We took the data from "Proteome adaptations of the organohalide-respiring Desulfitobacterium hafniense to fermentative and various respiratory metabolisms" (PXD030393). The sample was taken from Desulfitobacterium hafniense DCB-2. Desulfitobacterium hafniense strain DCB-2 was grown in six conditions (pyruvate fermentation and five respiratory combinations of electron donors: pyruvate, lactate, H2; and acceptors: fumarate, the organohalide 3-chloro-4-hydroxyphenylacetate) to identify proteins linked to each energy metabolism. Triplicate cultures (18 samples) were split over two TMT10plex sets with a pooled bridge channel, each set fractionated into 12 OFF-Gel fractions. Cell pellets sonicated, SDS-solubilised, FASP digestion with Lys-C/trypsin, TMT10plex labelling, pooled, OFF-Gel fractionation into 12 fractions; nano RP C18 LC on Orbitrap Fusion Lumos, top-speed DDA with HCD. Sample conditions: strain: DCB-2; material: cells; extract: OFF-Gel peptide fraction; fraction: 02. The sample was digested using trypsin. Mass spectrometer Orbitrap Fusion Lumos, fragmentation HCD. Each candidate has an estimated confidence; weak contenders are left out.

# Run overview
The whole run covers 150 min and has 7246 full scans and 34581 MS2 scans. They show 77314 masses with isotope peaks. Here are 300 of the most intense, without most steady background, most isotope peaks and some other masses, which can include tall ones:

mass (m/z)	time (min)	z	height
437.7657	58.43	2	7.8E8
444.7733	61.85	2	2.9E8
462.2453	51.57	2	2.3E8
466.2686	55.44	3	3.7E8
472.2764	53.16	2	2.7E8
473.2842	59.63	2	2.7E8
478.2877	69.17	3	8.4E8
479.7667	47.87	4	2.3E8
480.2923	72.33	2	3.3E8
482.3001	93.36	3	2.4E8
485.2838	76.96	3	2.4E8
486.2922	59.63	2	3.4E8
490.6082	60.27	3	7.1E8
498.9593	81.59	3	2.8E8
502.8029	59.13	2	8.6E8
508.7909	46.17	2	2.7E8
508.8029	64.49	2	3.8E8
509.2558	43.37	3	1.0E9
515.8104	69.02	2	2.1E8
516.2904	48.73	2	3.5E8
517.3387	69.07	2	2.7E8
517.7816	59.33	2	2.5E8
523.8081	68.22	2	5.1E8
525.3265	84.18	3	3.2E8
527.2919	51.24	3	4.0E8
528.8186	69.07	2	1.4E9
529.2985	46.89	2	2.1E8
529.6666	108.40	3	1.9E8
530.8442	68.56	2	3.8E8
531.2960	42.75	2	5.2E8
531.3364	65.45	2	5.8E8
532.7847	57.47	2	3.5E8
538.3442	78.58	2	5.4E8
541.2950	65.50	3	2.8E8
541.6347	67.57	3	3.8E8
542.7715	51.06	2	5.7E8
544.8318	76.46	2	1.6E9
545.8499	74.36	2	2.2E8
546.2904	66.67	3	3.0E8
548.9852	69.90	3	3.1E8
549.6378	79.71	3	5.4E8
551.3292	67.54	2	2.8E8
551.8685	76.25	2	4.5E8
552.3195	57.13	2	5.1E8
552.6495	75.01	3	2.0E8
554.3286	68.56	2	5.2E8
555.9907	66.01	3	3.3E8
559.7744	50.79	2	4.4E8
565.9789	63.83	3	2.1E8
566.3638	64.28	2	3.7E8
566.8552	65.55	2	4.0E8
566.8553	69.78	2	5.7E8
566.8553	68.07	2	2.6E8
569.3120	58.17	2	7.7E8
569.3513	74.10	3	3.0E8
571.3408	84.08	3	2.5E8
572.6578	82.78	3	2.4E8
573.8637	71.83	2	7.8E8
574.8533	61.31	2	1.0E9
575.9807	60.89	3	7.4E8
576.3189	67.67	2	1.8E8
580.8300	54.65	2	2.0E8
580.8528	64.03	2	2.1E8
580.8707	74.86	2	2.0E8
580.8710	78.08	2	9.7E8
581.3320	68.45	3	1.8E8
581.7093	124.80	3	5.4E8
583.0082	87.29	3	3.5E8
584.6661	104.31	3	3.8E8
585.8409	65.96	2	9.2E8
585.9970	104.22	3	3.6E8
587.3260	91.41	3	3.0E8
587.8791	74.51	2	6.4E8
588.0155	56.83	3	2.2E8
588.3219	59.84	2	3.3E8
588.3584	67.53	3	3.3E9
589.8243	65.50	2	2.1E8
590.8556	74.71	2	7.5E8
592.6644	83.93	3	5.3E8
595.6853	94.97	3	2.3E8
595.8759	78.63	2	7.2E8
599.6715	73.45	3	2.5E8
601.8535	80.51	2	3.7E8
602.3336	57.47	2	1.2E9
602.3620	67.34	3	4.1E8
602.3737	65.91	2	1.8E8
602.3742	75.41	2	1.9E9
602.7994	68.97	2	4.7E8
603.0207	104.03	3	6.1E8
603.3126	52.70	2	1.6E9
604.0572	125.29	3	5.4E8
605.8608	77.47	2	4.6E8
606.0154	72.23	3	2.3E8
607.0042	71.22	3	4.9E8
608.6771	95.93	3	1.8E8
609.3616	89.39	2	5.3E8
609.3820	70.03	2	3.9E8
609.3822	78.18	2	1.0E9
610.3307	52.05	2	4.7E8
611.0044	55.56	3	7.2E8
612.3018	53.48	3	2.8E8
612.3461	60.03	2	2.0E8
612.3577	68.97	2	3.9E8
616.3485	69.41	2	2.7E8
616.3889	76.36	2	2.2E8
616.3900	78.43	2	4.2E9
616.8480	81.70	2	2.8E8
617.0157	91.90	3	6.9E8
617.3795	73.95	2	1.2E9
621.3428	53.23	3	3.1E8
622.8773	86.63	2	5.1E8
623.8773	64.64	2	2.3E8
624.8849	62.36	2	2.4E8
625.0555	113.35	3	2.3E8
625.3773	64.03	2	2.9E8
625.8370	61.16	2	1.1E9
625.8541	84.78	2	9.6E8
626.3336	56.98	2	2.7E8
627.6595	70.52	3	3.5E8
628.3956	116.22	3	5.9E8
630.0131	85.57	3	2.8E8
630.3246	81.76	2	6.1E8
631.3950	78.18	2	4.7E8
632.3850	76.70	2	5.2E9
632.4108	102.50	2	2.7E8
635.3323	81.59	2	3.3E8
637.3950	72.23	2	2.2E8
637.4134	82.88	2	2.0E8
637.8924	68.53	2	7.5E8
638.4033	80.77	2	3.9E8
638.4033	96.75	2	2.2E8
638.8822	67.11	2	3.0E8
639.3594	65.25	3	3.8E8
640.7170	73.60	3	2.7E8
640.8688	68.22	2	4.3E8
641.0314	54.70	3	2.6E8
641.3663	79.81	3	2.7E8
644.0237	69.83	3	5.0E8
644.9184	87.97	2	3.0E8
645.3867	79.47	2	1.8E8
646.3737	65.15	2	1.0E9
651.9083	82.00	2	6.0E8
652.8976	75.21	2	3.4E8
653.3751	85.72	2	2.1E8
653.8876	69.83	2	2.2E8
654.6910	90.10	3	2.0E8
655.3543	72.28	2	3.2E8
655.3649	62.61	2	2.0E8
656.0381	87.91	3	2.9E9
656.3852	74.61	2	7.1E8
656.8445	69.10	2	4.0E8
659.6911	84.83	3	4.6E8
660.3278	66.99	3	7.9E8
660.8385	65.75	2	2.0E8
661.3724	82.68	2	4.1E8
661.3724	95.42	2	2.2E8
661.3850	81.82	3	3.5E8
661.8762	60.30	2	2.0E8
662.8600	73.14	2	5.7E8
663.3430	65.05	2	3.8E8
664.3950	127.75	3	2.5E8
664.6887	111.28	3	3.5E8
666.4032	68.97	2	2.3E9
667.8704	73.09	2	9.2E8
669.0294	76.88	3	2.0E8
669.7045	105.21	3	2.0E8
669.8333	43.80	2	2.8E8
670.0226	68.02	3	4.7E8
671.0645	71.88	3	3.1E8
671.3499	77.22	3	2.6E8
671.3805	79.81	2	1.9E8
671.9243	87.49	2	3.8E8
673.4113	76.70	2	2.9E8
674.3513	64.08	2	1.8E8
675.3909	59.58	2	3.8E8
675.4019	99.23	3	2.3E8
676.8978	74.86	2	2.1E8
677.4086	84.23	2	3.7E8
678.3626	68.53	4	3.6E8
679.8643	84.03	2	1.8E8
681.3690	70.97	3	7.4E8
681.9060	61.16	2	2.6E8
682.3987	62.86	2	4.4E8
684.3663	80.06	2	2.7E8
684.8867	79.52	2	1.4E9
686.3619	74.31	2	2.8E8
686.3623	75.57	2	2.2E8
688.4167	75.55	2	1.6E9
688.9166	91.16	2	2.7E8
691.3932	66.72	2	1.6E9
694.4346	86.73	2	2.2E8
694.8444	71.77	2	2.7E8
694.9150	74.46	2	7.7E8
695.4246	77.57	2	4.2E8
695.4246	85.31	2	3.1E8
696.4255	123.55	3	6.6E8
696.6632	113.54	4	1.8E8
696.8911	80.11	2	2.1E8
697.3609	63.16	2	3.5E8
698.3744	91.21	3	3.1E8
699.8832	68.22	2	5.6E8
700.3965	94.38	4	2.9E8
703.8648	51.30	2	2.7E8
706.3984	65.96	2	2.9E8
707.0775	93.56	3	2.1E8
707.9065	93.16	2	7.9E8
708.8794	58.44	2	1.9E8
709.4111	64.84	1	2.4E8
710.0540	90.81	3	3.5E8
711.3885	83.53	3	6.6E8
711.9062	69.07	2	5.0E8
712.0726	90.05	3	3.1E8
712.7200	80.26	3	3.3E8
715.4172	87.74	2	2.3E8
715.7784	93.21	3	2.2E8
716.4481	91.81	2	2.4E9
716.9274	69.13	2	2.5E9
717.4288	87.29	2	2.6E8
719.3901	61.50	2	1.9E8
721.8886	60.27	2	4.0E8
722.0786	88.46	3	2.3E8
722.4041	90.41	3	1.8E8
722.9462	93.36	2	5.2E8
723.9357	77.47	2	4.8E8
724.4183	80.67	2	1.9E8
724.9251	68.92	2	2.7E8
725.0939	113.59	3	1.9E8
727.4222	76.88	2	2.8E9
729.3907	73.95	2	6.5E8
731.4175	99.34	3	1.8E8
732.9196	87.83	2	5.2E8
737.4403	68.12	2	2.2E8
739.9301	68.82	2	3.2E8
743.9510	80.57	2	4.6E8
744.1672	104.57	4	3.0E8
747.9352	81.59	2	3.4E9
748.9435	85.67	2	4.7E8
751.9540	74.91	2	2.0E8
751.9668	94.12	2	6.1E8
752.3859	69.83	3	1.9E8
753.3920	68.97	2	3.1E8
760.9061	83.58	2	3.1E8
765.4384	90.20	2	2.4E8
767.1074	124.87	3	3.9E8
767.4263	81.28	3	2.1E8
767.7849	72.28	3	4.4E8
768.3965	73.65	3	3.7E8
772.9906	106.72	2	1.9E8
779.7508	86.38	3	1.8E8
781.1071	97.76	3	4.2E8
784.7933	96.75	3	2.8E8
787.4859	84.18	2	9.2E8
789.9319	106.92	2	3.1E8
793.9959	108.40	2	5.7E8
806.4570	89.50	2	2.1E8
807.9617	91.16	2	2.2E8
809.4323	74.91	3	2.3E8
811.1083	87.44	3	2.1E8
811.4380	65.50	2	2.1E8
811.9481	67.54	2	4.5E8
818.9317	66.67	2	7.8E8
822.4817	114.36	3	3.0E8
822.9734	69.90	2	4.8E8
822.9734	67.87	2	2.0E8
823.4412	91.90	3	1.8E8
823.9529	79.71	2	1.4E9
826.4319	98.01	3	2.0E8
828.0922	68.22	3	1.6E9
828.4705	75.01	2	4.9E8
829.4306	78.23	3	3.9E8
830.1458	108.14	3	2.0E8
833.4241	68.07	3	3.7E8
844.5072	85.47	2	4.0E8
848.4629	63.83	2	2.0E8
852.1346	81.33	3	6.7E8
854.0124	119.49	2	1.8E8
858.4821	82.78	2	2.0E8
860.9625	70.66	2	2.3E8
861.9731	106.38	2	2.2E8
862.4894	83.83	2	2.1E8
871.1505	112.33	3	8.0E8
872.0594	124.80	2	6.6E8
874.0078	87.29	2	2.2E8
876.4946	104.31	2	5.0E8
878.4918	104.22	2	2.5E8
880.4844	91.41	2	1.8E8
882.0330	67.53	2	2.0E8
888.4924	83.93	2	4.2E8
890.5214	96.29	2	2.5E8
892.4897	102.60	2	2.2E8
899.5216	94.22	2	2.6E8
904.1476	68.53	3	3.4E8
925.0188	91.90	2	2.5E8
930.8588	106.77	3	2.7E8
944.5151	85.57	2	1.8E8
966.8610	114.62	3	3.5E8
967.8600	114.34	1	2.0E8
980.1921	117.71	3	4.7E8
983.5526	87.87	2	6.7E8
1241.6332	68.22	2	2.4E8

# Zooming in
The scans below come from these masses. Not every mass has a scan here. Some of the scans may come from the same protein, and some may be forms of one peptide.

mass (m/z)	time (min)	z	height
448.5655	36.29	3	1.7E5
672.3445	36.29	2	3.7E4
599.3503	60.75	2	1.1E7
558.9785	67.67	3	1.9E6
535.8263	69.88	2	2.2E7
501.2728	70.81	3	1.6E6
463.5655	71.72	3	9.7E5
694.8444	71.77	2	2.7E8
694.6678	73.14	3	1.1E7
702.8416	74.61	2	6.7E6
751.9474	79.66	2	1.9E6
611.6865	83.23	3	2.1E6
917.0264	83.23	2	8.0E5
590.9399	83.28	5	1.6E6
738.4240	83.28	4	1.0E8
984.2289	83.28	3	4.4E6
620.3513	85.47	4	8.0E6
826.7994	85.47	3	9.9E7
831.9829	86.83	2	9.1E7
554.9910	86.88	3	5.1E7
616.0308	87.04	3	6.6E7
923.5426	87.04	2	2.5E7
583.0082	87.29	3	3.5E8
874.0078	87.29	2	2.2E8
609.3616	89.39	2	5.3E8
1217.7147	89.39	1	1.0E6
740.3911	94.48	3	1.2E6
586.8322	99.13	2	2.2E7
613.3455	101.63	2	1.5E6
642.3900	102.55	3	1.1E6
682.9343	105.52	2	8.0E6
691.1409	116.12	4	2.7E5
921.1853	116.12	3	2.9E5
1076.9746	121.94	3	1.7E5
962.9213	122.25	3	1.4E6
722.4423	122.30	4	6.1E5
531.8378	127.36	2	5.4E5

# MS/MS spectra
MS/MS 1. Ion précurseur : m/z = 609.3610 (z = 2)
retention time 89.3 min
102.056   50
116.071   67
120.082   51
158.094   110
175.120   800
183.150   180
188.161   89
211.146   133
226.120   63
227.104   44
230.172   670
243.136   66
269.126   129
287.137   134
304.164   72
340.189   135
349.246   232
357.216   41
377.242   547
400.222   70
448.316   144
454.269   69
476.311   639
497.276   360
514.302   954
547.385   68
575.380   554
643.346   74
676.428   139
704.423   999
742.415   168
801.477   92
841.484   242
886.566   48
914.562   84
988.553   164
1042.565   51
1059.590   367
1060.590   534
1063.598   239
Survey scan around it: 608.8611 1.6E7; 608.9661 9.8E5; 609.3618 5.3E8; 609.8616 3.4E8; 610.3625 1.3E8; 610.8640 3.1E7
Shortlist:
- (tmt)-FVVEPLER (99%)
From: DNA-directed RNA polymerase subunit alpha (rpoA, B8G1Z4)
Ion assignments:
102.056 immonium E
120.082 immonium F
158.094 y1-17
175.120 y1
183.150 internal PL-28
211.146 internal PL
227.104 internal EP
230.172 tag ion
243.136 internal LE
287.137 y2-17
304.164 y2
340.189 internal EPL
349.246 a1
377.242 b1
400.222 y3-17
448.316 a2
476.311 b2
497.276 y4-17
514.302 y4
547.385 a3
575.380 b3
643.346 y5
676.428 a4
704.423 b4
742.415 y6
801.477 b5
841.484 y7
886.566 a6
914.562 b6

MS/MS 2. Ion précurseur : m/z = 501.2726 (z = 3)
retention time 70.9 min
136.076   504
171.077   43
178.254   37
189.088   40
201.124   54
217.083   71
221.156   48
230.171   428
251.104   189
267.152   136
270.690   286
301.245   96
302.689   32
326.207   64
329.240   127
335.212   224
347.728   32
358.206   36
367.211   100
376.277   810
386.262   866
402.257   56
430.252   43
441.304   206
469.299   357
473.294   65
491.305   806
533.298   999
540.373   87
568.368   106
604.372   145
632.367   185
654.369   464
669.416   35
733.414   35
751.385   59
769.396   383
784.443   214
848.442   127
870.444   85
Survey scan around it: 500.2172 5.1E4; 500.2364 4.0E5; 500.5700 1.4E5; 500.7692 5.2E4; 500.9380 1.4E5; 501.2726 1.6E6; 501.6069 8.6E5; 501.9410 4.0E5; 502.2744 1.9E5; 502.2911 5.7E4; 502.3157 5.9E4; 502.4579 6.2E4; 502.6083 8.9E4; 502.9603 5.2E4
Shortlist:
- (tmt)-VGM(ox)VTDYDK(tmt) (99%)
From: DNA-directed RNA polymerase subunit alpha (rpoA, B8G1Z4)
Ion assignments:
136.076 immonium Y
189.088 internal TD-28
201.124 internal VT
217.083 internal TD
230.171 tag ion
301.245 a1
329.240 b1
376.277 y1
386.262 b2
469.299 b3-64
473.294 y2-18
491.305 y2
533.298 b3
568.368 b4-64
604.372 a4
632.367 b4
654.369 y3
669.416 b5-64
733.414 b5
751.385 y4-18
769.396 y4
784.443 b6-64
848.442 b6
870.444 y5

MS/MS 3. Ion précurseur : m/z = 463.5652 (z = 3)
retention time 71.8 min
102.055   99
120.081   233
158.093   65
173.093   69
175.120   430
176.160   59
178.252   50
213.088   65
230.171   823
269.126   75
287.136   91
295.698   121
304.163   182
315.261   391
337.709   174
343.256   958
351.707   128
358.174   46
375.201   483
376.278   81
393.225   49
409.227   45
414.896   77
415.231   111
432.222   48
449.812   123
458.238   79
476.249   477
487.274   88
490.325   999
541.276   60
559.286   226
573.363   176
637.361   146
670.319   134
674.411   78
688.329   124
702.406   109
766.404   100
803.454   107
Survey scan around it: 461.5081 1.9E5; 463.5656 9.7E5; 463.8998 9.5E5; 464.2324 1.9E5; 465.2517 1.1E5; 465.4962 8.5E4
Shortlist:
- (tmt)-LFM(ox)EM(ox)TAER (99%)
From: DNA-directed RNA polymerase subunit alpha (rpoA, B8G1Z4)
Ion assignments:
102.055 immonium E
120.081 immonium F
158.093 y1-17
173.093 internal TA
175.120 y1
230.171 tag ion
287.136 y2-17
304.163 y2
315.261 a1
343.256 b1
358.174 y3-17
375.201 y3
458.238 y4-18
476.249 y4
490.325 b2
559.286 y5-64
573.363 b3-64
637.361 b3
688.329 y6-64
702.406 b4-64
766.404 b4

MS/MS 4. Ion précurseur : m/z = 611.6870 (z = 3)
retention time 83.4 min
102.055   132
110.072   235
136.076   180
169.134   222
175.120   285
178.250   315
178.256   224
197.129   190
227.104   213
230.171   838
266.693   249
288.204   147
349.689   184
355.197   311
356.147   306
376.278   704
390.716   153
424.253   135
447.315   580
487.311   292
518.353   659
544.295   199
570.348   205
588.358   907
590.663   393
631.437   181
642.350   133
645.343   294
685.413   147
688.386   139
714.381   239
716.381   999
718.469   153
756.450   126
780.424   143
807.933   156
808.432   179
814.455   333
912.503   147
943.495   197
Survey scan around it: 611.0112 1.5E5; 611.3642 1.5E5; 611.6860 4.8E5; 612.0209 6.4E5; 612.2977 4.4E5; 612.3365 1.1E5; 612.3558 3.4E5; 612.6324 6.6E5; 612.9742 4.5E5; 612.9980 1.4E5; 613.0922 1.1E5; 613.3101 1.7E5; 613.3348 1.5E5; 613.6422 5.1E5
Shortlist:
- (tmt)-GSITPEEATSLAAK(tmt) (99%)
From: DNA-directed RNA polymerase subunit alpha (rpoA, B8G1Z4)
Ion assignments:
102.055 immonium E
230.171 tag ion
356.147 internal PEE
376.278 y1
447.315 y2
487.311 b3
518.353 y3
570.348 b4-18
588.358 b4
631.437 y4
685.413 b5
718.469 y5
814.455 b6
943.495 b7

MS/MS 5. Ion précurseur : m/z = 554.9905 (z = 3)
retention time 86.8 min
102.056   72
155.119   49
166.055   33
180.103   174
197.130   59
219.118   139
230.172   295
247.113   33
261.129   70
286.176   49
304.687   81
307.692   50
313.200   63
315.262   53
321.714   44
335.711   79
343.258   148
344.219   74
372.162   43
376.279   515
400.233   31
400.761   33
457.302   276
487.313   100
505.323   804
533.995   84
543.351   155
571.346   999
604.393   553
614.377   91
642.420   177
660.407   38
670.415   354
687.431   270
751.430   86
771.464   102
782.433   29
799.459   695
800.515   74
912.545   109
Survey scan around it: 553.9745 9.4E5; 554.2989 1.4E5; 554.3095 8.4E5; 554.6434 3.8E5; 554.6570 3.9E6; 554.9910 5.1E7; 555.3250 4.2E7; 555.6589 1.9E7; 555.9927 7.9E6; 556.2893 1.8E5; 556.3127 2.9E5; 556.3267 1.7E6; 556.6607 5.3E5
Shortlist:
- (tmt)-LNNVEIM(ox)VEK(tmt) (99%)
From: DNA-directed RNA polymerase subunit alpha (rpoA, B8G1Z4)
Ion assignments:
102.056 immonium E
219.118 internal M(ox)V-28
230.172 tag ion
247.113 internal M(ox)V
261.129 internal IM(ox)
315.262 a1
343.258 b1
376.279 y1
457.302 b2
487.313 y2-18
505.323 y2
543.351 a3
571.346 b3
604.393 y3
642.420 a4
670.415 b4
687.431 y4-64
751.430 y4
771.464 a5
782.433 b5-17
799.459 b5
800.515 y5-64
912.545 b6

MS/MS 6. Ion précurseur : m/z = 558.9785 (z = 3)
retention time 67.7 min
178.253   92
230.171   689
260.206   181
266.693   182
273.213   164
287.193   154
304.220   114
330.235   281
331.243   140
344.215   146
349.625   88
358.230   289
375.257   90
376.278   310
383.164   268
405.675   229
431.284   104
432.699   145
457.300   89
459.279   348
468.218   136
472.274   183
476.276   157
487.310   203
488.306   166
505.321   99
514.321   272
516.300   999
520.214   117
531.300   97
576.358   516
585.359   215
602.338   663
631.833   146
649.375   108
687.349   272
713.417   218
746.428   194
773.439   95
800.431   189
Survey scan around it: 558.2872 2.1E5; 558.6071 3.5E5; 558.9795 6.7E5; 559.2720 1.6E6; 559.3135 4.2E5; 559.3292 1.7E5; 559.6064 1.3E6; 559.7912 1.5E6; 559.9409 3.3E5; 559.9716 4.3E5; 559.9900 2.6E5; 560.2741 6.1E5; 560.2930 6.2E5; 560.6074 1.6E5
Shortlist:
- (tmt)-M(ox)VPQEVPGSEK(tmt) (80%)
From: Glutamate synthase, NADH/NADPH, small subunit (Dhaf_0947, B8FYC3), if the peptide is right
Ion assignments:
230.171 tag ion
376.278 y1
476.276 b2
487.310 y2-18
505.321 y2
649.375 y4
746.428 y5

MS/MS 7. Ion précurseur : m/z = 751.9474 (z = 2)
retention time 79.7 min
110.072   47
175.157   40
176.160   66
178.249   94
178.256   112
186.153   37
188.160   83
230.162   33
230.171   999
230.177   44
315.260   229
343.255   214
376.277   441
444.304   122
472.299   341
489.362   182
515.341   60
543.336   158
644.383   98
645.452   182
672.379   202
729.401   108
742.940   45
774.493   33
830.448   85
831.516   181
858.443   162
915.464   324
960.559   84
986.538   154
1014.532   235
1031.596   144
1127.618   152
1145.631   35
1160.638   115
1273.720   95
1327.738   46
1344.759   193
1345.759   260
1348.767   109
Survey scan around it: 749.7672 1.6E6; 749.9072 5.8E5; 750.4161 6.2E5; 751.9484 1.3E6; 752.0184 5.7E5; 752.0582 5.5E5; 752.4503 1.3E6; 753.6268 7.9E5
Shortlist:
- (tmt)-LEAEGEGVIK(tmt) (99%)
From: DNA-directed RNA polymerase subunit alpha (rpoA, B8G1Z4)
Ion assignments:
230.171 tag ion
315.260 a1
343.255 b1
376.277 y1
444.304 a2
472.299 b2
489.362 y2
515.341 a3
543.336 b3
644.383 a4
645.452 y4
672.379 b4
729.401 b5
742.940 prec-18^2
774.493 y5
830.448 a6
831.516 y6
858.443 b6
915.464 b7
960.559 y7
986.538 a8
1014.532 b8
1031.596 y8
1127.618 b9
1160.638 y9

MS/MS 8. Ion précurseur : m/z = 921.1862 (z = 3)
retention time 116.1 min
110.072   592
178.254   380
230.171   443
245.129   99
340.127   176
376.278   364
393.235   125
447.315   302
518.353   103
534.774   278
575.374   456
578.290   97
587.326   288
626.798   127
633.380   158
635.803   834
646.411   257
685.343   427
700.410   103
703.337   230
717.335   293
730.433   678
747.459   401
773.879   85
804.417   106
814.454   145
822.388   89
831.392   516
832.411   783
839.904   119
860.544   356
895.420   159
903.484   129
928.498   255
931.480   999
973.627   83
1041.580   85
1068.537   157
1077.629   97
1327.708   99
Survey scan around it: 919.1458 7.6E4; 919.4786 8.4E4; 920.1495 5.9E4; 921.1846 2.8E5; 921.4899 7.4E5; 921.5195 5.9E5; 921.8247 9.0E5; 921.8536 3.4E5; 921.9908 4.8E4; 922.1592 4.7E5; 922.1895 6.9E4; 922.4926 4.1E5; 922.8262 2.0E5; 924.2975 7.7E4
Shortlist:
- (tmt)-EIDINNLTQGLPFPLHPGAEK(tmt) (98%)
From: TRAP transporter solute receptor, TAXI family (Dhaf_0619, B8FV39)
Ion assignments:
110.072 immonium H
230.171 tag ion
376.278 y1
587.326 b3
633.380 y4
700.410 b4
730.433 y5
814.454 b5
928.498 b6
1041.580 b7
1077.629 y8
1327.708 b10

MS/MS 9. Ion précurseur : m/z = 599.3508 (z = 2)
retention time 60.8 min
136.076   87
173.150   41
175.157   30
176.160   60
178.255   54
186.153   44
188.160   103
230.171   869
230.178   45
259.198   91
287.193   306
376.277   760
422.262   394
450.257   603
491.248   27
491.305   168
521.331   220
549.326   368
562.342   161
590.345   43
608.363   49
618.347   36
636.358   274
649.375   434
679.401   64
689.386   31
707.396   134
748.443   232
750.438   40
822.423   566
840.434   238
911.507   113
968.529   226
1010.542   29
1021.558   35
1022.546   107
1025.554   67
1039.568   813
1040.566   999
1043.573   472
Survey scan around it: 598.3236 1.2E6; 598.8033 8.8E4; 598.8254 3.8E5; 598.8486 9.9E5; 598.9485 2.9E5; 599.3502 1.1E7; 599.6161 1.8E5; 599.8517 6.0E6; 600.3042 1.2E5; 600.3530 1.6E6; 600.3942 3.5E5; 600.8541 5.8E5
Shortlist:
- (tmt)-GYVSADK(tmt) (99%)
From: DNA-directed RNA polymerase subunit alpha (rpoA, B8G1Z4)
Ion assignments:
136.076 immonium Y
230.171 tag ion
259.198 a1
287.193 b1
376.277 y1
422.262 a2
450.257 b2
491.305 y2
521.331 a3
549.326 b3
562.342 y3
590.345 prec-18^2
608.363 a4
618.347 b4-18
636.358 b4
649.375 y4
679.401 a5
689.386 b5-18
707.396 b5
748.443 y5
822.423 b6
911.507 y6

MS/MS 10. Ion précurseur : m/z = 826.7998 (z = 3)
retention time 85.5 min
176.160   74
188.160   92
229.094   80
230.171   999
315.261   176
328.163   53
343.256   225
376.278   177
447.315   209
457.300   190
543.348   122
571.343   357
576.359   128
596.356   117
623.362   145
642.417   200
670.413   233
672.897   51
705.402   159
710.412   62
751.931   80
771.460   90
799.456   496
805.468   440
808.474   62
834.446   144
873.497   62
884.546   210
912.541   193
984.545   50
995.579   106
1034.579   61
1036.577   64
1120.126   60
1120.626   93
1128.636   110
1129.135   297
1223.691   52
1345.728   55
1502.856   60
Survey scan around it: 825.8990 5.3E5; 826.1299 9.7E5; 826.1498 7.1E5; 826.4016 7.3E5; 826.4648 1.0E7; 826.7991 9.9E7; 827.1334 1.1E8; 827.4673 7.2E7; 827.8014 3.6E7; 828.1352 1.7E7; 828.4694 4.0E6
Against scan 5, the neutral mass is about 815.43 Da heavier. Recurring here: that scan's b1, b2, b3, b4, b5, b6 and y1.
Shortlist:
- (tmt)-LNNVEIM(ox)VEK(tmt)EEEAK(tmt) (99%)
From: DNA-directed RNA polymerase subunit alpha (rpoA, B8G1Z4)
Ion assignments:
229.094 internal NN
230.171 tag ion
315.261 a1
328.163 internal NNV
343.256 b1
376.278 y1
447.315 y2
457.300 b2
543.348 a3
571.343 b3
576.359 y3
596.356 y6^2
642.417 a4
670.413 b4
705.402 y4
710.412 y8^2
771.460 a5
799.456 b5
805.468 prec-64^3
834.446 y5
884.546 a6
912.541 b6
995.579 b7-64
1223.691 b9-64
1502.856 y9-64

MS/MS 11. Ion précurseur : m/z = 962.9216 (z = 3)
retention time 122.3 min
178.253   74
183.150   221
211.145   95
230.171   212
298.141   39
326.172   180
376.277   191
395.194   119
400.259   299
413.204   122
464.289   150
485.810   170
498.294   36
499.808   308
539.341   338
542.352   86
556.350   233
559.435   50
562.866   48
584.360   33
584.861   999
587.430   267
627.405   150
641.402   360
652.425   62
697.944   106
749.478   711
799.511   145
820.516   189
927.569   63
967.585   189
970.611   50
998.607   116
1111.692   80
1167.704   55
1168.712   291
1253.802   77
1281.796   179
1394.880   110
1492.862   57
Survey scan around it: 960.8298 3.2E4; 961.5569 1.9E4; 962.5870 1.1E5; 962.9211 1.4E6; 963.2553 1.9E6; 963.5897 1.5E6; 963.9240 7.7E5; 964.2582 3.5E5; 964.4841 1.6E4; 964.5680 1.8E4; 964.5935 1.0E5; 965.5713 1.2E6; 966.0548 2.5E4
Shortlist:
- (tmt)-K(tmt)PDQAIGIIPIDSIFAPIYK(tmt) (99%)
From: DNA-directed RNA polymerase subunit alpha (rpoA, B8G1Z4)
Ion assignments:
183.150 internal IP-28
211.145 internal IP
230.171 tag ion
326.172 internal PID
376.277 y1
400.259 b3^2
413.204 internal PIDS
464.289 b4^2
499.808 b5^2
539.341 y2
556.350 b6^2
559.435 a1
584.360 y8^2
584.861 b7^2
587.430 b1
641.402 b8^2
652.425 y3
697.944 b9^2
749.478 y4
799.511 b3
820.516 y5
927.569 b4
967.585 y6
970.611 a5
998.607 b5
1111.692 b6
1167.704 y8
1168.712 b7
1253.802 a8
1281.796 b8
1394.880 b9
1492.862 y11

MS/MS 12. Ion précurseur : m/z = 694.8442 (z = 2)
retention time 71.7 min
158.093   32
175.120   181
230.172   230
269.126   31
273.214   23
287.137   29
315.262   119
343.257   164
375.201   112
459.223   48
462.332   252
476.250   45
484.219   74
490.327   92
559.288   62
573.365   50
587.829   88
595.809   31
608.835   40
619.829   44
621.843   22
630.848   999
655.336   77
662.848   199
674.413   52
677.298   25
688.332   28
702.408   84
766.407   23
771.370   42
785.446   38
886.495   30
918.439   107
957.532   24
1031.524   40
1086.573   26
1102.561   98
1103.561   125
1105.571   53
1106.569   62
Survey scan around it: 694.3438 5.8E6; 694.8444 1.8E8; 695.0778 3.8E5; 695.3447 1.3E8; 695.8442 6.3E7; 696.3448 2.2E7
The same neutral mass as scan 3, at another charge and at about the same time. Recurring here: scan 3's b1, b2, b4, y1, y3 and y4.
Shortlist:
- (tmt)-LFM(ox)EM(ox)TAER (99%)
From: DNA-directed RNA polymerase subunit alpha (rpoA, B8G1Z4)
Ion assignments:
158.093 y1-17
175.120 y1
230.172 tag ion
287.137 y2-17
315.262 a1
343.257 b1
375.201 y3
459.223 y4-17
462.332 a2
476.250 y4
490.327 b2
559.288 y5-64
573.365 b3-64
662.848 prec-64^2
688.332 y6-64
702.408 b4-64
766.407 b4

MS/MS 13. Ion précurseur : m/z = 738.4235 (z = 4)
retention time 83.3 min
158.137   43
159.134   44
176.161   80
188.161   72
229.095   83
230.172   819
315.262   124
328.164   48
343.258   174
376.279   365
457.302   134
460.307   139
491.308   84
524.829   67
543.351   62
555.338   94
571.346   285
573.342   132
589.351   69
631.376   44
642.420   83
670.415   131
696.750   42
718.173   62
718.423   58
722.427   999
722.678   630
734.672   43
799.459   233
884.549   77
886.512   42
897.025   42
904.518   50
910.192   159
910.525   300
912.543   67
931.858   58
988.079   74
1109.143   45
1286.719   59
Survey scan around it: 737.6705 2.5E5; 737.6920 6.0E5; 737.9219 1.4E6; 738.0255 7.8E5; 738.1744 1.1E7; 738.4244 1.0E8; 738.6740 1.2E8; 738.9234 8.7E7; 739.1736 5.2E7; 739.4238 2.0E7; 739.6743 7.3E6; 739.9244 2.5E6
Compared with scan 10, the neutral mass is about 472.29 Da heavier. Shared peaks include scan 10's b1, b2, b3, b4, b5, b6 and y1.
Shortlist:
- (tmt)-LNNVEIM(ox)VEK(tmt)EEEAK(tmt)DK(tmt) (99%)
From: DNA-directed RNA polymerase subunit alpha (rpoA, B8G1Z4)
Ion assignments:
230.172 tag ion
315.262 a1
328.164 internal NNV
343.258 b1
376.279 y1
457.302 b2
460.307 y4^2
491.308 y2
524.829 y5^2
543.351 a3
555.338 y8^3
571.346 b3
589.351 y6^2
631.376 y10^3
642.420 a4
670.415 b4
722.427 prec-64^4
722.678 prec-64^4 isotope
799.459 b5
884.549 a6
897.025 y9^2
912.543 b6

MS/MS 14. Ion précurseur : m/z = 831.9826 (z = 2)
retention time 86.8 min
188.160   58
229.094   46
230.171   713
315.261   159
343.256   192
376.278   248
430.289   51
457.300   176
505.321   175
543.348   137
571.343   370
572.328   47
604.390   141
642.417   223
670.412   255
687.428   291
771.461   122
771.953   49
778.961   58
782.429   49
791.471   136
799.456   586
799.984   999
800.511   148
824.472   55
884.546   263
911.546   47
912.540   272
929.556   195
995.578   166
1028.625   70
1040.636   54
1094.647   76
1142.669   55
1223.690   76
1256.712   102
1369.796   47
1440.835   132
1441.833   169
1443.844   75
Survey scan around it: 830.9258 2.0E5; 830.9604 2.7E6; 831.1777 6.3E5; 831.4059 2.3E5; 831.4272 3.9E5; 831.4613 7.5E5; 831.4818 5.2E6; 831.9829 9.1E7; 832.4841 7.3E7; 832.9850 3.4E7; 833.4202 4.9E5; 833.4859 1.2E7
The same neutral mass as scan 5, in a different charge state and at about the same time. The peaks in common include that scan's b2, b3, b4, b5, b6, y1, y2 and y3.
Shortlist:
- (tmt)-LNNVEIM(ox)VEK(tmt) (99%)
From: DNA-directed RNA polymerase subunit alpha (rpoA, B8G1Z4)
Ion assignments:
230.171 tag ion
315.261 a1
343.256 b1
376.278 y1
457.300 b2
505.321 y2
543.348 a3
571.343 b3
604.390 y3
642.417 a4
670.412 b4
687.428 y4-64
771.461 a5
782.429 b5-17
799.456 b5
799.984 prec-64^2
800.511 y5-64
884.546 a6
912.540 b6
929.556 y6-64
995.578 b7-64
1028.625 y7-64
1094.647 b8-64
1142.669 y8-64
1223.690 b9-64
1256.712 y9-64

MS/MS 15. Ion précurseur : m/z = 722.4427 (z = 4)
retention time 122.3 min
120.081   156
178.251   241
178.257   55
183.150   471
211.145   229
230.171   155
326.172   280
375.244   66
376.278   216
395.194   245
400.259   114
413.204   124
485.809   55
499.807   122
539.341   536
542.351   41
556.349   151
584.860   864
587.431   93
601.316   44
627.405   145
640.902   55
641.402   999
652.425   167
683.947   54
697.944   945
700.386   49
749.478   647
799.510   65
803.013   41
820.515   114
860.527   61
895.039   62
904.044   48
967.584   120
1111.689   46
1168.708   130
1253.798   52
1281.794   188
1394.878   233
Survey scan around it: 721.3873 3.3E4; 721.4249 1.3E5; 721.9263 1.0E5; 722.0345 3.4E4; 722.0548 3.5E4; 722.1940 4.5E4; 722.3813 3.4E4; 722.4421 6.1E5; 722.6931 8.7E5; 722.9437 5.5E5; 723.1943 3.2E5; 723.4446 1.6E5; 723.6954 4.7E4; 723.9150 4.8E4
Same neutral mass as scan 11, at another charge and at about the same time. The peaks in common include that scan's b9, b9^2, y1, y2, y3, y4, y5 and y6.
Shortlist:
- (tmt)-K(tmt)PDQAIGIIPIDSIFAPIYK(tmt) (99%)
From: DNA-directed RNA polymerase subunit alpha (rpoA, B8G1Z4)
Ion assignments:
120.081 immonium F
183.150 internal IP-28
211.145 internal IP
230.171 tag ion
326.172 internal PID
375.244 y4^2
376.278 y1
400.259 b3^2
413.204 internal PIDS
499.807 b5^2
539.341 y2
556.349 b6^2
584.860 b7^2
587.431 b1
641.402 b8^2
652.425 y3
697.944 b9^2
749.478 y4
799.510 b3
803.013 b11^2
820.515 y5
860.527 b12^2
895.039 b13-18^2
904.044 b13^2
967.584 y6
1111.689 b6
1168.708 b7
1253.798 a8
1281.794 b8
1394.878 b9

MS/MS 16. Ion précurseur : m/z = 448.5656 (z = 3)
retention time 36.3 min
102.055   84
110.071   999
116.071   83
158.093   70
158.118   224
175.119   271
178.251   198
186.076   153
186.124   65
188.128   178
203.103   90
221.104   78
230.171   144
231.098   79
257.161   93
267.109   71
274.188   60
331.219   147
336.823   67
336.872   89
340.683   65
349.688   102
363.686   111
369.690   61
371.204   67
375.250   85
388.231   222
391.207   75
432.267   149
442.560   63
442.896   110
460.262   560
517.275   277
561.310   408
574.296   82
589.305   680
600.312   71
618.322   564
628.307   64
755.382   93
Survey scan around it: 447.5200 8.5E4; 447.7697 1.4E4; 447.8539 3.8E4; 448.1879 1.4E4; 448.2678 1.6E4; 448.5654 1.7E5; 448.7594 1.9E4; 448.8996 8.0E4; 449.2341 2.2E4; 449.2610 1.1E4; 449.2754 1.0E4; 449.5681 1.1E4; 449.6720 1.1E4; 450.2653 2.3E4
Shortlist:
- (tmt)-TEEHTENVR (99%)
From: Polyamine aminopropyltransferase (speE, B8FZG7)
Ion assignments:
102.055 immonium E
110.071 immonium H
158.093 y1-17
175.119 y1
203.103 internal TE-28
230.171 tag ion
231.098 internal TE
257.161 y2-17
267.109 internal EH
274.188 y2
331.219 b1
363.686 b4^2
371.204 y3-17
388.231 y3
432.267 a2
442.560 prec-18^3
460.262 b2
517.275 y4
561.310 a3
589.305 b3
600.312 y5-18
618.322 y5
755.382 y6

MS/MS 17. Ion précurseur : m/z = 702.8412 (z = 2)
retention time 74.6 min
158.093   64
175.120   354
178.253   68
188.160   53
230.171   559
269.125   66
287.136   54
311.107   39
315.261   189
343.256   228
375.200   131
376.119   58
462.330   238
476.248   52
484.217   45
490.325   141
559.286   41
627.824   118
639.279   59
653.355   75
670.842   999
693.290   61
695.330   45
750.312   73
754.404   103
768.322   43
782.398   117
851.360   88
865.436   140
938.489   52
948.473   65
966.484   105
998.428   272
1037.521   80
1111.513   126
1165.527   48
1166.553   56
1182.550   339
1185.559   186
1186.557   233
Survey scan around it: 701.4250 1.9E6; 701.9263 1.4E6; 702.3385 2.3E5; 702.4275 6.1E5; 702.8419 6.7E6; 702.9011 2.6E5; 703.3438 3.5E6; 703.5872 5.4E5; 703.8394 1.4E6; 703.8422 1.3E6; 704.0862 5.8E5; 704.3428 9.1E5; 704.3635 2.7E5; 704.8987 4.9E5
Relative to scan 12, this peptide measures about 15.99 Da heavier. Shared peaks include scan 12's b1, b2, y1, y3 and y4.
Shortlist:
- (tmt)-LFM(ox)EM(diox)TAER (90%)
From: DNA-directed RNA polymerase subunit alpha (rpoA, B8G1Z4)
Ion assignments:
158.093 y1-17
175.120 y1
230.171 tag ion
287.136 y2-17
315.261 a1
343.256 b1
375.200 y3
462.330 a2
476.248 y4
490.325 b2
639.279 y5
670.842 prec-64^2
750.312 y6-18
768.322 y6
851.360 y7-64
865.436 b5-64
966.484 b6-64
998.428 y8-64
1037.521 b7-64

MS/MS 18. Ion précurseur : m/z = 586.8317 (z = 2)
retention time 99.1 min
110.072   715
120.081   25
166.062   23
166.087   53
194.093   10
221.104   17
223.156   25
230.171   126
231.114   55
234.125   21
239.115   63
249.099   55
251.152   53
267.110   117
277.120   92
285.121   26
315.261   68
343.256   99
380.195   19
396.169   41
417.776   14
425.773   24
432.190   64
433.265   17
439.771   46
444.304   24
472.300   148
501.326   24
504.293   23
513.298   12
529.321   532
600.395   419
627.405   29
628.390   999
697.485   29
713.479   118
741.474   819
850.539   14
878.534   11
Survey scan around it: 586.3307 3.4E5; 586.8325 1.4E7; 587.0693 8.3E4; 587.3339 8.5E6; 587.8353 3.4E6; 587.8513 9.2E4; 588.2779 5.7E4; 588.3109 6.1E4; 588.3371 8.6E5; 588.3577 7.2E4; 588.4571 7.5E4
Shortlist:
- (tmt)-IEGVLHEF (99%)
From: DNA-directed RNA polymerase subunit alpha (rpoA, B8G1Z4)
Ion assignments:
110.072 immonium H
120.081 immonium F
166.087 y1
223.156 internal LH-28
230.171 tag ion
239.115 internal HE-28
249.099 internal HE-18
251.152 internal LH
267.110 internal HE
277.120 y2-18
315.261 a1
343.256 b1
380.195 internal LHE
432.190 y3
439.771 b6^2
444.304 a2
472.300 b2
501.326 a3
504.293 b7^2
529.321 b3
600.395 a4
628.390 b4
713.479 a5
741.474 b5
850.539 a6
878.534 b6

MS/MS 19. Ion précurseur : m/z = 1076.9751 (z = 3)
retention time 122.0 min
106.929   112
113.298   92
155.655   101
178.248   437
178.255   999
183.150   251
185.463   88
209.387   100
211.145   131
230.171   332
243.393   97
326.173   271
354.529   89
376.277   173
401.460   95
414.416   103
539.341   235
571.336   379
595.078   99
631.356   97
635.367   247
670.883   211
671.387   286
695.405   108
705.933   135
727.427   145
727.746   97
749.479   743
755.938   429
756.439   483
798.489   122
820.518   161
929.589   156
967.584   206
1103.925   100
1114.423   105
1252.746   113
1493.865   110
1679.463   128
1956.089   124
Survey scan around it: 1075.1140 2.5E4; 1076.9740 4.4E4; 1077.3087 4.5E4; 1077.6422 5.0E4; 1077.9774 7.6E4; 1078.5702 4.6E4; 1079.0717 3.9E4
Relative to scan 11, the neutral mass is about 342.16 Da heavier. Shared peaks include that scan's y1, y2, y4, y5 and y6. Shifted by that mass, divided by the ion's charge: scan 11's b1 to 929.589 (b3 here), b3^2 to 571.336 (b5^2 here), b4^2 to 635.367 (b6^2 here), b5^2 to 670.883 (b7^2 here), b6^2 to 727.427 (b8^2 here).
Shortlist:
- (tmt)-NK(succ)K(tmt)PDQAIGIIPIDSIFAPIYK(tmt) (75%)
From: DNA-directed RNA polymerase subunit alpha (rpoA, B8G1Z4), if the peptide is right
Ion assignments:
230.171 tag ion
326.173 internal PID
376.277 y1
539.341 y2
571.336 b5^2
635.367 b6^2
670.883 b7^2
671.387 b7^2 isotope
727.427 b8^2
749.479 y4
755.938 b9^2
756.439 b9^2 isotope
820.518 y5
929.589 b3
967.584 y6

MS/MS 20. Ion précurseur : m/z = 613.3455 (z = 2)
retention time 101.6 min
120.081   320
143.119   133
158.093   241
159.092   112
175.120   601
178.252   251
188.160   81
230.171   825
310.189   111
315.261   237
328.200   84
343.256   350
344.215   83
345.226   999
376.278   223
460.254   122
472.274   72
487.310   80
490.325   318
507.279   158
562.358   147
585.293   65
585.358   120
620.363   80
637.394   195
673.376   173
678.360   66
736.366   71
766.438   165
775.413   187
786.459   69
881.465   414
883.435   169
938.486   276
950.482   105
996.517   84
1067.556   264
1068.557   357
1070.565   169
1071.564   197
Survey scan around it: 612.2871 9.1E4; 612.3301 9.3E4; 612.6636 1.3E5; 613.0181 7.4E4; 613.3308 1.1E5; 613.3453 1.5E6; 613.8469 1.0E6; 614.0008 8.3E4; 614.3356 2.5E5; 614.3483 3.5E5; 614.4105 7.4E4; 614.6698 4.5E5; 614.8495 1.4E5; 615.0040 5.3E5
Shortlist:
- (tmt)-LFFEDGLR (99%)
From: Polyamine aminopropyltransferase (speE, B8FZG7)
Ion assignments:
120.081 immonium F
158.093 y1-17
175.120 y1
230.171 tag ion
315.261 a1
328.200 y3-17
343.256 b1
345.226 y3
460.254 y4
490.325 b2
637.394 b3
736.366 y6
766.438 b4
881.465 b5
883.435 y7
938.486 b6

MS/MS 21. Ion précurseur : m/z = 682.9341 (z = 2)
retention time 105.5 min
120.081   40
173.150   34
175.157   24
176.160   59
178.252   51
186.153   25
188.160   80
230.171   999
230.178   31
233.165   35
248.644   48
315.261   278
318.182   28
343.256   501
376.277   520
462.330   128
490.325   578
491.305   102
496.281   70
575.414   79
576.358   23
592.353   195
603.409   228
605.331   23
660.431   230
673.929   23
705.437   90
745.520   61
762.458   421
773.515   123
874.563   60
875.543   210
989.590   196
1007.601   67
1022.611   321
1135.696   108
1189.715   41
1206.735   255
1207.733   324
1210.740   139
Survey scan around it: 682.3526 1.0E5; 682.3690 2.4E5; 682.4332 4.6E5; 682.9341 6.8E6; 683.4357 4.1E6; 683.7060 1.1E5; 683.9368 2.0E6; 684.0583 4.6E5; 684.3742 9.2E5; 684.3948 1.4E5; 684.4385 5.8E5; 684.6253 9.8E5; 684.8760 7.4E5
Shortlist:
- (tmt)-LFIGLTDK(tmt) (99%)
From: DNA-directed RNA polymerase subunit alpha (rpoA, B8G1Z4)
Ion assignments:
120.081 immonium F
230.171 tag ion
315.261 a1
318.182 internal FIG
343.256 b1
376.277 y1
462.330 a2
490.325 b2
491.305 y2
575.414 a3
592.353 y3
603.409 b3
660.431 b4
673.929 prec-18^2
705.437 y4
745.520 a5
762.458 y5
773.515 b5
874.563 b6
875.543 y6
989.590 b7
1022.611 y7

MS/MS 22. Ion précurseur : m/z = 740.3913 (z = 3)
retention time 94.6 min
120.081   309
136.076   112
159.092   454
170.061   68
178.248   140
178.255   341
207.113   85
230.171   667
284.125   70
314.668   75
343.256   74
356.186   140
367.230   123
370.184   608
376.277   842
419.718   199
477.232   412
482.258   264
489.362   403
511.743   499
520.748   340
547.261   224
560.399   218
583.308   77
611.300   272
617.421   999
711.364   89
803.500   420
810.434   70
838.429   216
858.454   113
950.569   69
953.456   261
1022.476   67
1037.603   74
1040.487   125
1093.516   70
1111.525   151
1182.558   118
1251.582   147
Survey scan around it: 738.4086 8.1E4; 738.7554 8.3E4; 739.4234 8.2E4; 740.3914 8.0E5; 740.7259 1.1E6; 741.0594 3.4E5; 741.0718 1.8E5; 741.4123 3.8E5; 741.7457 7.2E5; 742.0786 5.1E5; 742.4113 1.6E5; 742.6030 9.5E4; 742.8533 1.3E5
Shortlist:
- (tmt)-HDEQVDSAASFWGAIK(tmt) (99%)
From: Integral membrane protein TerC (Dhaf_3292, B8G2G0)
Ion assignments:
120.081 immonium F
159.092 immonium W
230.171 tag ion
367.230 b1
370.184 b4^2
376.277 y1
419.718 b5^2
477.232 b6^2
482.258 b2
489.362 y2
511.743 b7-18^2
520.748 b7^2
547.261 b8-18^2
560.399 y3
583.308 a3
611.300 b3
617.421 y4
803.500 y5
810.434 a5
838.429 b5
950.569 y6
953.456 b6
1022.476 b7-18
1037.603 y7
1040.487 b7
1093.516 b8-18
1111.525 b8
1182.558 b9
1251.582 b10-18

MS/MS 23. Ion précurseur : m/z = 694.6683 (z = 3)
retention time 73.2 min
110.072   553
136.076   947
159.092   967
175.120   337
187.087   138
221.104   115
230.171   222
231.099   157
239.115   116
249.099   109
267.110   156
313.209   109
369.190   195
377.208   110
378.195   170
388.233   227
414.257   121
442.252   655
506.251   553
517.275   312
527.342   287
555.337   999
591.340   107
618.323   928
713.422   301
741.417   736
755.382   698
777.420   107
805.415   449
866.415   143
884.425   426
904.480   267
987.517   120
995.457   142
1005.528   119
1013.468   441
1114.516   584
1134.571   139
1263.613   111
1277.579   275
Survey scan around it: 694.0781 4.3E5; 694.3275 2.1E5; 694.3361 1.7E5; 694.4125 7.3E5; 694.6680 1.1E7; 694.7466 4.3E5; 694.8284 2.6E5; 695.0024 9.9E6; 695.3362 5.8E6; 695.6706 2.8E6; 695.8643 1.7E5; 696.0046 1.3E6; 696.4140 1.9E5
Against scan 16, the neutral mass is about 738.31 Da heavier. Recurring here: that scan's y1, y3, y4, y5 and y6.
Shortlist:
- (tmt)-M(ox)ELWYTEEHTENVR (99%)
From: Polyamine aminopropyltransferase (speE, B8FZG7)
Ion assignments:
110.072 immonium H
136.076 immonium Y
159.092 immonium W
175.120 y1
221.104 internal HT-18
230.171 tag ion
231.099 internal TE
239.115 internal HT
249.099 internal EH-18
267.110 internal EH
369.190 y6-18^2
377.208 b1
378.195 y6^2
388.233 y3
442.252 b2-64
506.251 b2
517.275 y4
555.337 b3-64
591.340 a3
618.323 y5
741.417 b4-64
755.382 y6
777.420 a4
805.415 b4
866.415 y7-18
884.425 y7
904.480 b5-64
995.457 y8-18
1005.528 b6-64
1013.468 y8
1114.516 y9
1134.571 b7-64
1263.613 b8-64
1277.579 y10

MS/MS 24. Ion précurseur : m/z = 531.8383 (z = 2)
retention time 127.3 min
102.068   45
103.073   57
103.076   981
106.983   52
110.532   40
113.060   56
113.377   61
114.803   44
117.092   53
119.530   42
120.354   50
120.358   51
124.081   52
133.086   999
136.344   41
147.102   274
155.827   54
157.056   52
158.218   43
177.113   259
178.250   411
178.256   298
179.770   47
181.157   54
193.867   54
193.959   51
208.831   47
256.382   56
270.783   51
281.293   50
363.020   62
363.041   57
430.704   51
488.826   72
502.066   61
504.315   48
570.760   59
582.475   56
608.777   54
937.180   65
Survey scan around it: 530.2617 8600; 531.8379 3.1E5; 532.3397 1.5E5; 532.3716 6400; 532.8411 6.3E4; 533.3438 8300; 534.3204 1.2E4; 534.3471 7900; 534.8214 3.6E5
Shortlist: unidentified

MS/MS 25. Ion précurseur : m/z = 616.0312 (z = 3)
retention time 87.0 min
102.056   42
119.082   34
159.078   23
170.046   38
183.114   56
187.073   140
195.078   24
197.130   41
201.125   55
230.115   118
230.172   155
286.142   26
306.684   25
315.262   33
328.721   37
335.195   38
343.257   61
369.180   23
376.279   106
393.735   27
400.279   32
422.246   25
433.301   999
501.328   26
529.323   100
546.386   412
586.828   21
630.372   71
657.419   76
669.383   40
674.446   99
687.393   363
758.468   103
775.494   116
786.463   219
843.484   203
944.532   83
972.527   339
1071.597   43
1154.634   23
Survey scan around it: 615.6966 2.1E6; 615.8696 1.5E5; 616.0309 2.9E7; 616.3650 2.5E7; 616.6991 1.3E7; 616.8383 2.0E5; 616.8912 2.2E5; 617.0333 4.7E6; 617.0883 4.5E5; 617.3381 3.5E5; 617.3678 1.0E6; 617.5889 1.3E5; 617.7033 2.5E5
Shortlist:
- (tmt)-IGETGVGEVTQIGK(tmt) (99%)
From: MOSC domain containing protein (Dhaf_1402, B8FNT3)
Ion assignments:
102.056 immonium E
159.078 internal TG
183.114 internal VT-18
187.073 internal GE
201.125 internal VT
230.115 internal TQ
230.172 tag ion
286.142 internal VGE
315.262 a1
343.257 b1
376.279 y1
400.279 b2
433.301 y2
501.328 a3
529.323 b3
546.386 y3
630.372 b4
657.419 y4-17
669.383 b5-18
674.446 y4
687.393 b5
758.468 y5-17
775.494 y5
786.463 b6
843.484 b7
944.532 a8
972.527 b8
1071.597 b9
1154.634 b10-18

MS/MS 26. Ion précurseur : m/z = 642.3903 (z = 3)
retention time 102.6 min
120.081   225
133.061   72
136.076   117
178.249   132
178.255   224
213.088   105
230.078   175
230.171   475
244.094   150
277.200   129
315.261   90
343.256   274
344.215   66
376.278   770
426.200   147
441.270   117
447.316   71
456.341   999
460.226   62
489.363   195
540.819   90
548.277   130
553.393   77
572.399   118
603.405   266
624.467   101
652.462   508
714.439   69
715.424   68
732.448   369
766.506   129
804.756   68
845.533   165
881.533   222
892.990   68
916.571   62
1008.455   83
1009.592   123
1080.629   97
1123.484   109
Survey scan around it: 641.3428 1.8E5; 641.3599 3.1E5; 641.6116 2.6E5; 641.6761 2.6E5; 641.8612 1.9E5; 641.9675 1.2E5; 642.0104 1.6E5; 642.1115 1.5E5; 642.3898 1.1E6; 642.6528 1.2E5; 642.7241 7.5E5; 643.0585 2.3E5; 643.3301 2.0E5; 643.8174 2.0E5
Shortlist:
- (tmt)-LLPVNDQAIENIK(tmt) (99%)
From: TRAP transporter solute receptor, TAXI family (Dhaf_0619, B8FV39)
Ion assignments:
230.078 internal ND
230.171 tag ion
244.094 internal DQ
315.261 a1
343.256 b1
376.278 y1
426.200 internal PVND
456.341 b2
489.363 y2
553.393 b3
603.405 y3
624.467 a4
652.462 b4
714.439 y4-18
715.424 y4-17
732.448 y4
766.506 b5
845.533 y5
881.533 b6
916.571 y6
1009.592 b7
1080.629 b8

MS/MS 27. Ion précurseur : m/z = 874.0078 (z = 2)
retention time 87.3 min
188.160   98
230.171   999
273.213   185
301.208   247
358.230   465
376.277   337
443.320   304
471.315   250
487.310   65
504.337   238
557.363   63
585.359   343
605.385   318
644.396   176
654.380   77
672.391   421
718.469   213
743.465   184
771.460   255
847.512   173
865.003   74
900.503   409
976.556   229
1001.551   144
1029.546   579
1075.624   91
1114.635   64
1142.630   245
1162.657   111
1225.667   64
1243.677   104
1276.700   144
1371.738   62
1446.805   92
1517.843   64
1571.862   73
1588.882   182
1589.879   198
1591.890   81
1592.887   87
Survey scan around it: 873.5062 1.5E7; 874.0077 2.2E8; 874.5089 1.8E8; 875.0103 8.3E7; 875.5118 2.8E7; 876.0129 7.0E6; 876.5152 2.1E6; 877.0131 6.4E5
Shortlist:
- (tmt)-AGINSVEELTQK(tmt) (99%)
From: DNA-directed RNA polymerase subunit alpha (rpoA, B8G1Z4)
Ion assignments:
230.171 tag ion
273.213 a1
301.208 b1
358.230 b2
376.277 y1
443.320 a3
471.315 b3
487.310 y2-17
504.337 y2
557.363 a4
585.359 b4
605.385 y3
644.396 a5
654.380 b5-18
672.391 b5
718.469 y4
743.465 a6
771.460 b6
847.512 y5
865.003 prec-18^2
900.503 b7
976.556 y6
1001.551 a8
1029.546 b8
1075.624 y7
1114.635 a9
1142.630 b9
1162.657 y8
1225.667 b10-18
1243.677 b10
1276.700 y9
1371.738 b11
1446.805 y11

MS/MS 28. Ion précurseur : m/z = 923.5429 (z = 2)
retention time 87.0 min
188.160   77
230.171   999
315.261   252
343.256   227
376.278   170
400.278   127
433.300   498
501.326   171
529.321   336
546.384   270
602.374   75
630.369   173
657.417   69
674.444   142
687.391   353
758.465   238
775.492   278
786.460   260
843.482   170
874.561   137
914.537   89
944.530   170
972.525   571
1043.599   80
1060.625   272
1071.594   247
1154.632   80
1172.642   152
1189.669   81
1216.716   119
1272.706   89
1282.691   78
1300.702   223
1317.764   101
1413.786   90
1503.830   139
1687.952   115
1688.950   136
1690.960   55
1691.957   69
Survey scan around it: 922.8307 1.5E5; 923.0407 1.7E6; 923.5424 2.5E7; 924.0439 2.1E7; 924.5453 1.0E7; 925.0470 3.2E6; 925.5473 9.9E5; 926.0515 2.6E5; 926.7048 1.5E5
The same neutral mass as scan 25, in a different charge state and at about the same time. Shared peaks include scan 25's b7, b8, b9, y1, y2, y3, y4 and y5.
Shortlist:
- (tmt)-IGETGVGEVTQIGK(tmt) (99%)
From: MOSC domain containing protein (Dhaf_1402, B8FNT3)
Ion assignments:
230.171 tag ion
315.261 a1
343.256 b1
376.278 y1
400.278 b2
433.300 y2
501.326 a3
529.321 b3
546.384 y3
602.374 a4
630.369 b4
657.417 y4-17
674.444 y4
687.391 b5
758.465 y5-17
775.492 y5
786.460 b6
843.482 b7
874.561 y6
914.537 prec-18^2
944.530 a8
972.525 b8
1043.599 y8-17
1060.625 y8
1071.594 b9
1154.632 b10-18
1172.642 b10
1216.716 y10
1272.706 a11
1282.691 b11-18
1300.702 b11
1317.764 y11
1413.786 b12
1503.830 y13

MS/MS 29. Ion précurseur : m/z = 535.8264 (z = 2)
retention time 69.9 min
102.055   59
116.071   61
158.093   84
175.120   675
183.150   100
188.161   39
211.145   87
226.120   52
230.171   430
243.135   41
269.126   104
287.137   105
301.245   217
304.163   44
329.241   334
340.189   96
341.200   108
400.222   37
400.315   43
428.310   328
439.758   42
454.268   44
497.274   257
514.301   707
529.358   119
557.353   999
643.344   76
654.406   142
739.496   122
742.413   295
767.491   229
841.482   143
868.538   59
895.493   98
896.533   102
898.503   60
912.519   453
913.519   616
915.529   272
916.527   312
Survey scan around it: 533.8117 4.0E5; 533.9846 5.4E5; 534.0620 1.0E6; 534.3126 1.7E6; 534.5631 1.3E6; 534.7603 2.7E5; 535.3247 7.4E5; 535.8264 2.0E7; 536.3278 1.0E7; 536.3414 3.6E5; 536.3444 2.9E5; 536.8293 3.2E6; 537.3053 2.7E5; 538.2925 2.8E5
Against scan 1, the neutral mass is about 147.07 Da lighter. Shared peaks include scan 1's y1, y2, y4, y5 and y6. Shifted by that mass: that scan's b2 to 329.241 (b1 here), b3 to 428.310 (b2 here), b4 to 557.353 (b3 here), b5 to 654.406 (b4 here), b6 to 767.491 (b5 here).
Shortlist:
- (tmt)-VVEPLER (99%)
From: DNA-directed RNA polymerase subunit alpha (rpoA, B8G1Z4)
Ion assignments:
102.055 immonium E
158.093 y1-17
175.120 y1
183.150 internal PL-28
211.145 internal PL
230.171 tag ion
243.135 internal LE
287.137 y2-17
301.245 a1
304.163 y2
329.241 b1
340.189 internal EPL
400.222 y3-17
400.315 a2
428.310 b2
497.274 y4-17
514.301 y4
529.358 a3
557.353 b3
643.344 y5
654.406 b4
739.496 a5
742.413 y6
767.491 b5
868.538 a6
896.533 b6

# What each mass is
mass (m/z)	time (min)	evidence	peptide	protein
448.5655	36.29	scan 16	(tmt)-TEEHTENVR	speE
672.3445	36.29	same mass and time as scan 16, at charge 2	(tmt)-TEEHTENVR	speE
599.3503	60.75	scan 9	(tmt)-GYVSADK(tmt)	rpoA
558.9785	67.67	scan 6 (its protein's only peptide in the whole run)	(tmt)-M(ox)VPQEVPGSEK(tmt) (uncertain)	Glutamate synthase, NADH/NADPH, small subunit (B8FYC3), if the peptide is right (rests on one peptide)
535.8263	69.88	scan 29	(tmt)-VVEPLER	rpoA
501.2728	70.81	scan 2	(tmt)-VGM(ox)VTDYDK(tmt)	rpoA
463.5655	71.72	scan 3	(tmt)-LFM(ox)EM(ox)TAER	rpoA
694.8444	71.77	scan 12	(tmt)-LFM(ox)EM(ox)TAER	rpoA
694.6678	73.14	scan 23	(tmt)-M(ox)ELWYTEEHTENVR	speE
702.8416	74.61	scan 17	(tmt)-LFM(ox)EM(diox)TAER	rpoA
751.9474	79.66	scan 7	(tmt)-LEAEGEGVIK(tmt)	rpoA
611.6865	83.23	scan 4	(tmt)-GSITPEEATSLAAK(tmt)	rpoA
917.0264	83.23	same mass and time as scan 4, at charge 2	(tmt)-GSITPEEATSLAAK(tmt)	rpoA
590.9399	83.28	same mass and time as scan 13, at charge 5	(tmt)-LNNVEIM(ox)VEK(tmt)EEEAK(tmt)DK(tmt)	rpoA
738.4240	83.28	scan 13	(tmt)-LNNVEIM(ox)VEK(tmt)EEEAK(tmt)DK(tmt)	rpoA
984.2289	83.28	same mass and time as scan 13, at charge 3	(tmt)-LNNVEIM(ox)VEK(tmt)EEEAK(tmt)DK(tmt)	rpoA
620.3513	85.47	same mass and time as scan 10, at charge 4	(tmt)-LNNVEIM(ox)VEK(tmt)EEEAK(tmt)	rpoA
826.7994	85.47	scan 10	(tmt)-LNNVEIM(ox)VEK(tmt)EEEAK(tmt)	rpoA
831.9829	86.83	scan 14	(tmt)-LNNVEIM(ox)VEK(tmt)	rpoA
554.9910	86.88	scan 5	(tmt)-LNNVEIM(ox)VEK(tmt)	rpoA
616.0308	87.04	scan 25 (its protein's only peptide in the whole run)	(tmt)-IGETGVGEVTQIGK(tmt)	MOSC domain containing protein (B8FNT3) (rests on one peptide)
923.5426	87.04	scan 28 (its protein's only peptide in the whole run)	(tmt)-IGETGVGEVTQIGK(tmt)	MOSC domain containing protein (B8FNT3) (rests on one peptide)
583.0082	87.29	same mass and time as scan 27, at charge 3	(tmt)-AGINSVEELTQK(tmt)	rpoA
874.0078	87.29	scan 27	(tmt)-AGINSVEELTQK(tmt)	rpoA
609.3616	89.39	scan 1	(tmt)-FVVEPLER	rpoA
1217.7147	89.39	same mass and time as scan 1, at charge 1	(tmt)-FVVEPLER	rpoA
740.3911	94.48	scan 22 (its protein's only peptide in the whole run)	(tmt)-HDEQVDSAASFWGAIK(tmt)	Integral membrane protein TerC (B8G2G0) (rests on one peptide)
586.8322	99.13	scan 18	(tmt)-IEGVLHEF	rpoA
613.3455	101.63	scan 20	(tmt)-LFFEDGLR	speE
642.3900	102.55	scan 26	(tmt)-LLPVNDQAIENIK(tmt)	TRAP transporter solute receptor, TAXI family (B8FV39)
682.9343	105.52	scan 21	(tmt)-LFIGLTDK(tmt)	rpoA
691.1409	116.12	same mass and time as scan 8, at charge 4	(tmt)-EIDINNLTQGLPFPLHPGAEK(tmt)	TRAP transporter solute receptor, TAXI family (B8FV39)
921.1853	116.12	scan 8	(tmt)-EIDINNLTQGLPFPLHPGAEK(tmt)	TRAP transporter solute receptor, TAXI family (B8FV39)
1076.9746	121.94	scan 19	(tmt)-NK(succ)K(tmt)PDQAIGIIPIDSIFAPIYK(tmt) (uncertain)	rpoA, if the peptide is right
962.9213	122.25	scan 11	(tmt)-K(tmt)PDQAIGIIPIDSIFAPIYK(tmt)	rpoA
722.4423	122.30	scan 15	(tmt)-K(tmt)PDQAIGIIPIDSIFAPIYK(tmt)	rpoA
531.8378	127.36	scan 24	unknown	-

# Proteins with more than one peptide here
- Scans 1, 2, 3, 4, 5, 7, 9, 10, 11, 12, 13, 14, 15, 17, 18, 21, 27 and 29: 14 peptides of DNA-directed RNA polymerase subunit alpha (rpoA, B8G1Z4). These scans cover residues 23-30, 58-65, 99-108, 136-144, 147-153, 156-175, 185-193, 202-215, 223-247 and 269-280 of its 315 residues. Scan 19 may belong here too.
- Scans 8 and 26: 2 peptides of TRAP transporter solute receptor, TAXI family (Dhaf_0619, B8FV39). These scans cover residues 229-241 and 308-328 of its 337 residues.
- Scans 16, 20 and 23: 3 peptides of Polyamine aminopropyltransferase (speE, B8FZG7). These scans cover residues 1-14 and 133-140 of its 284 residues.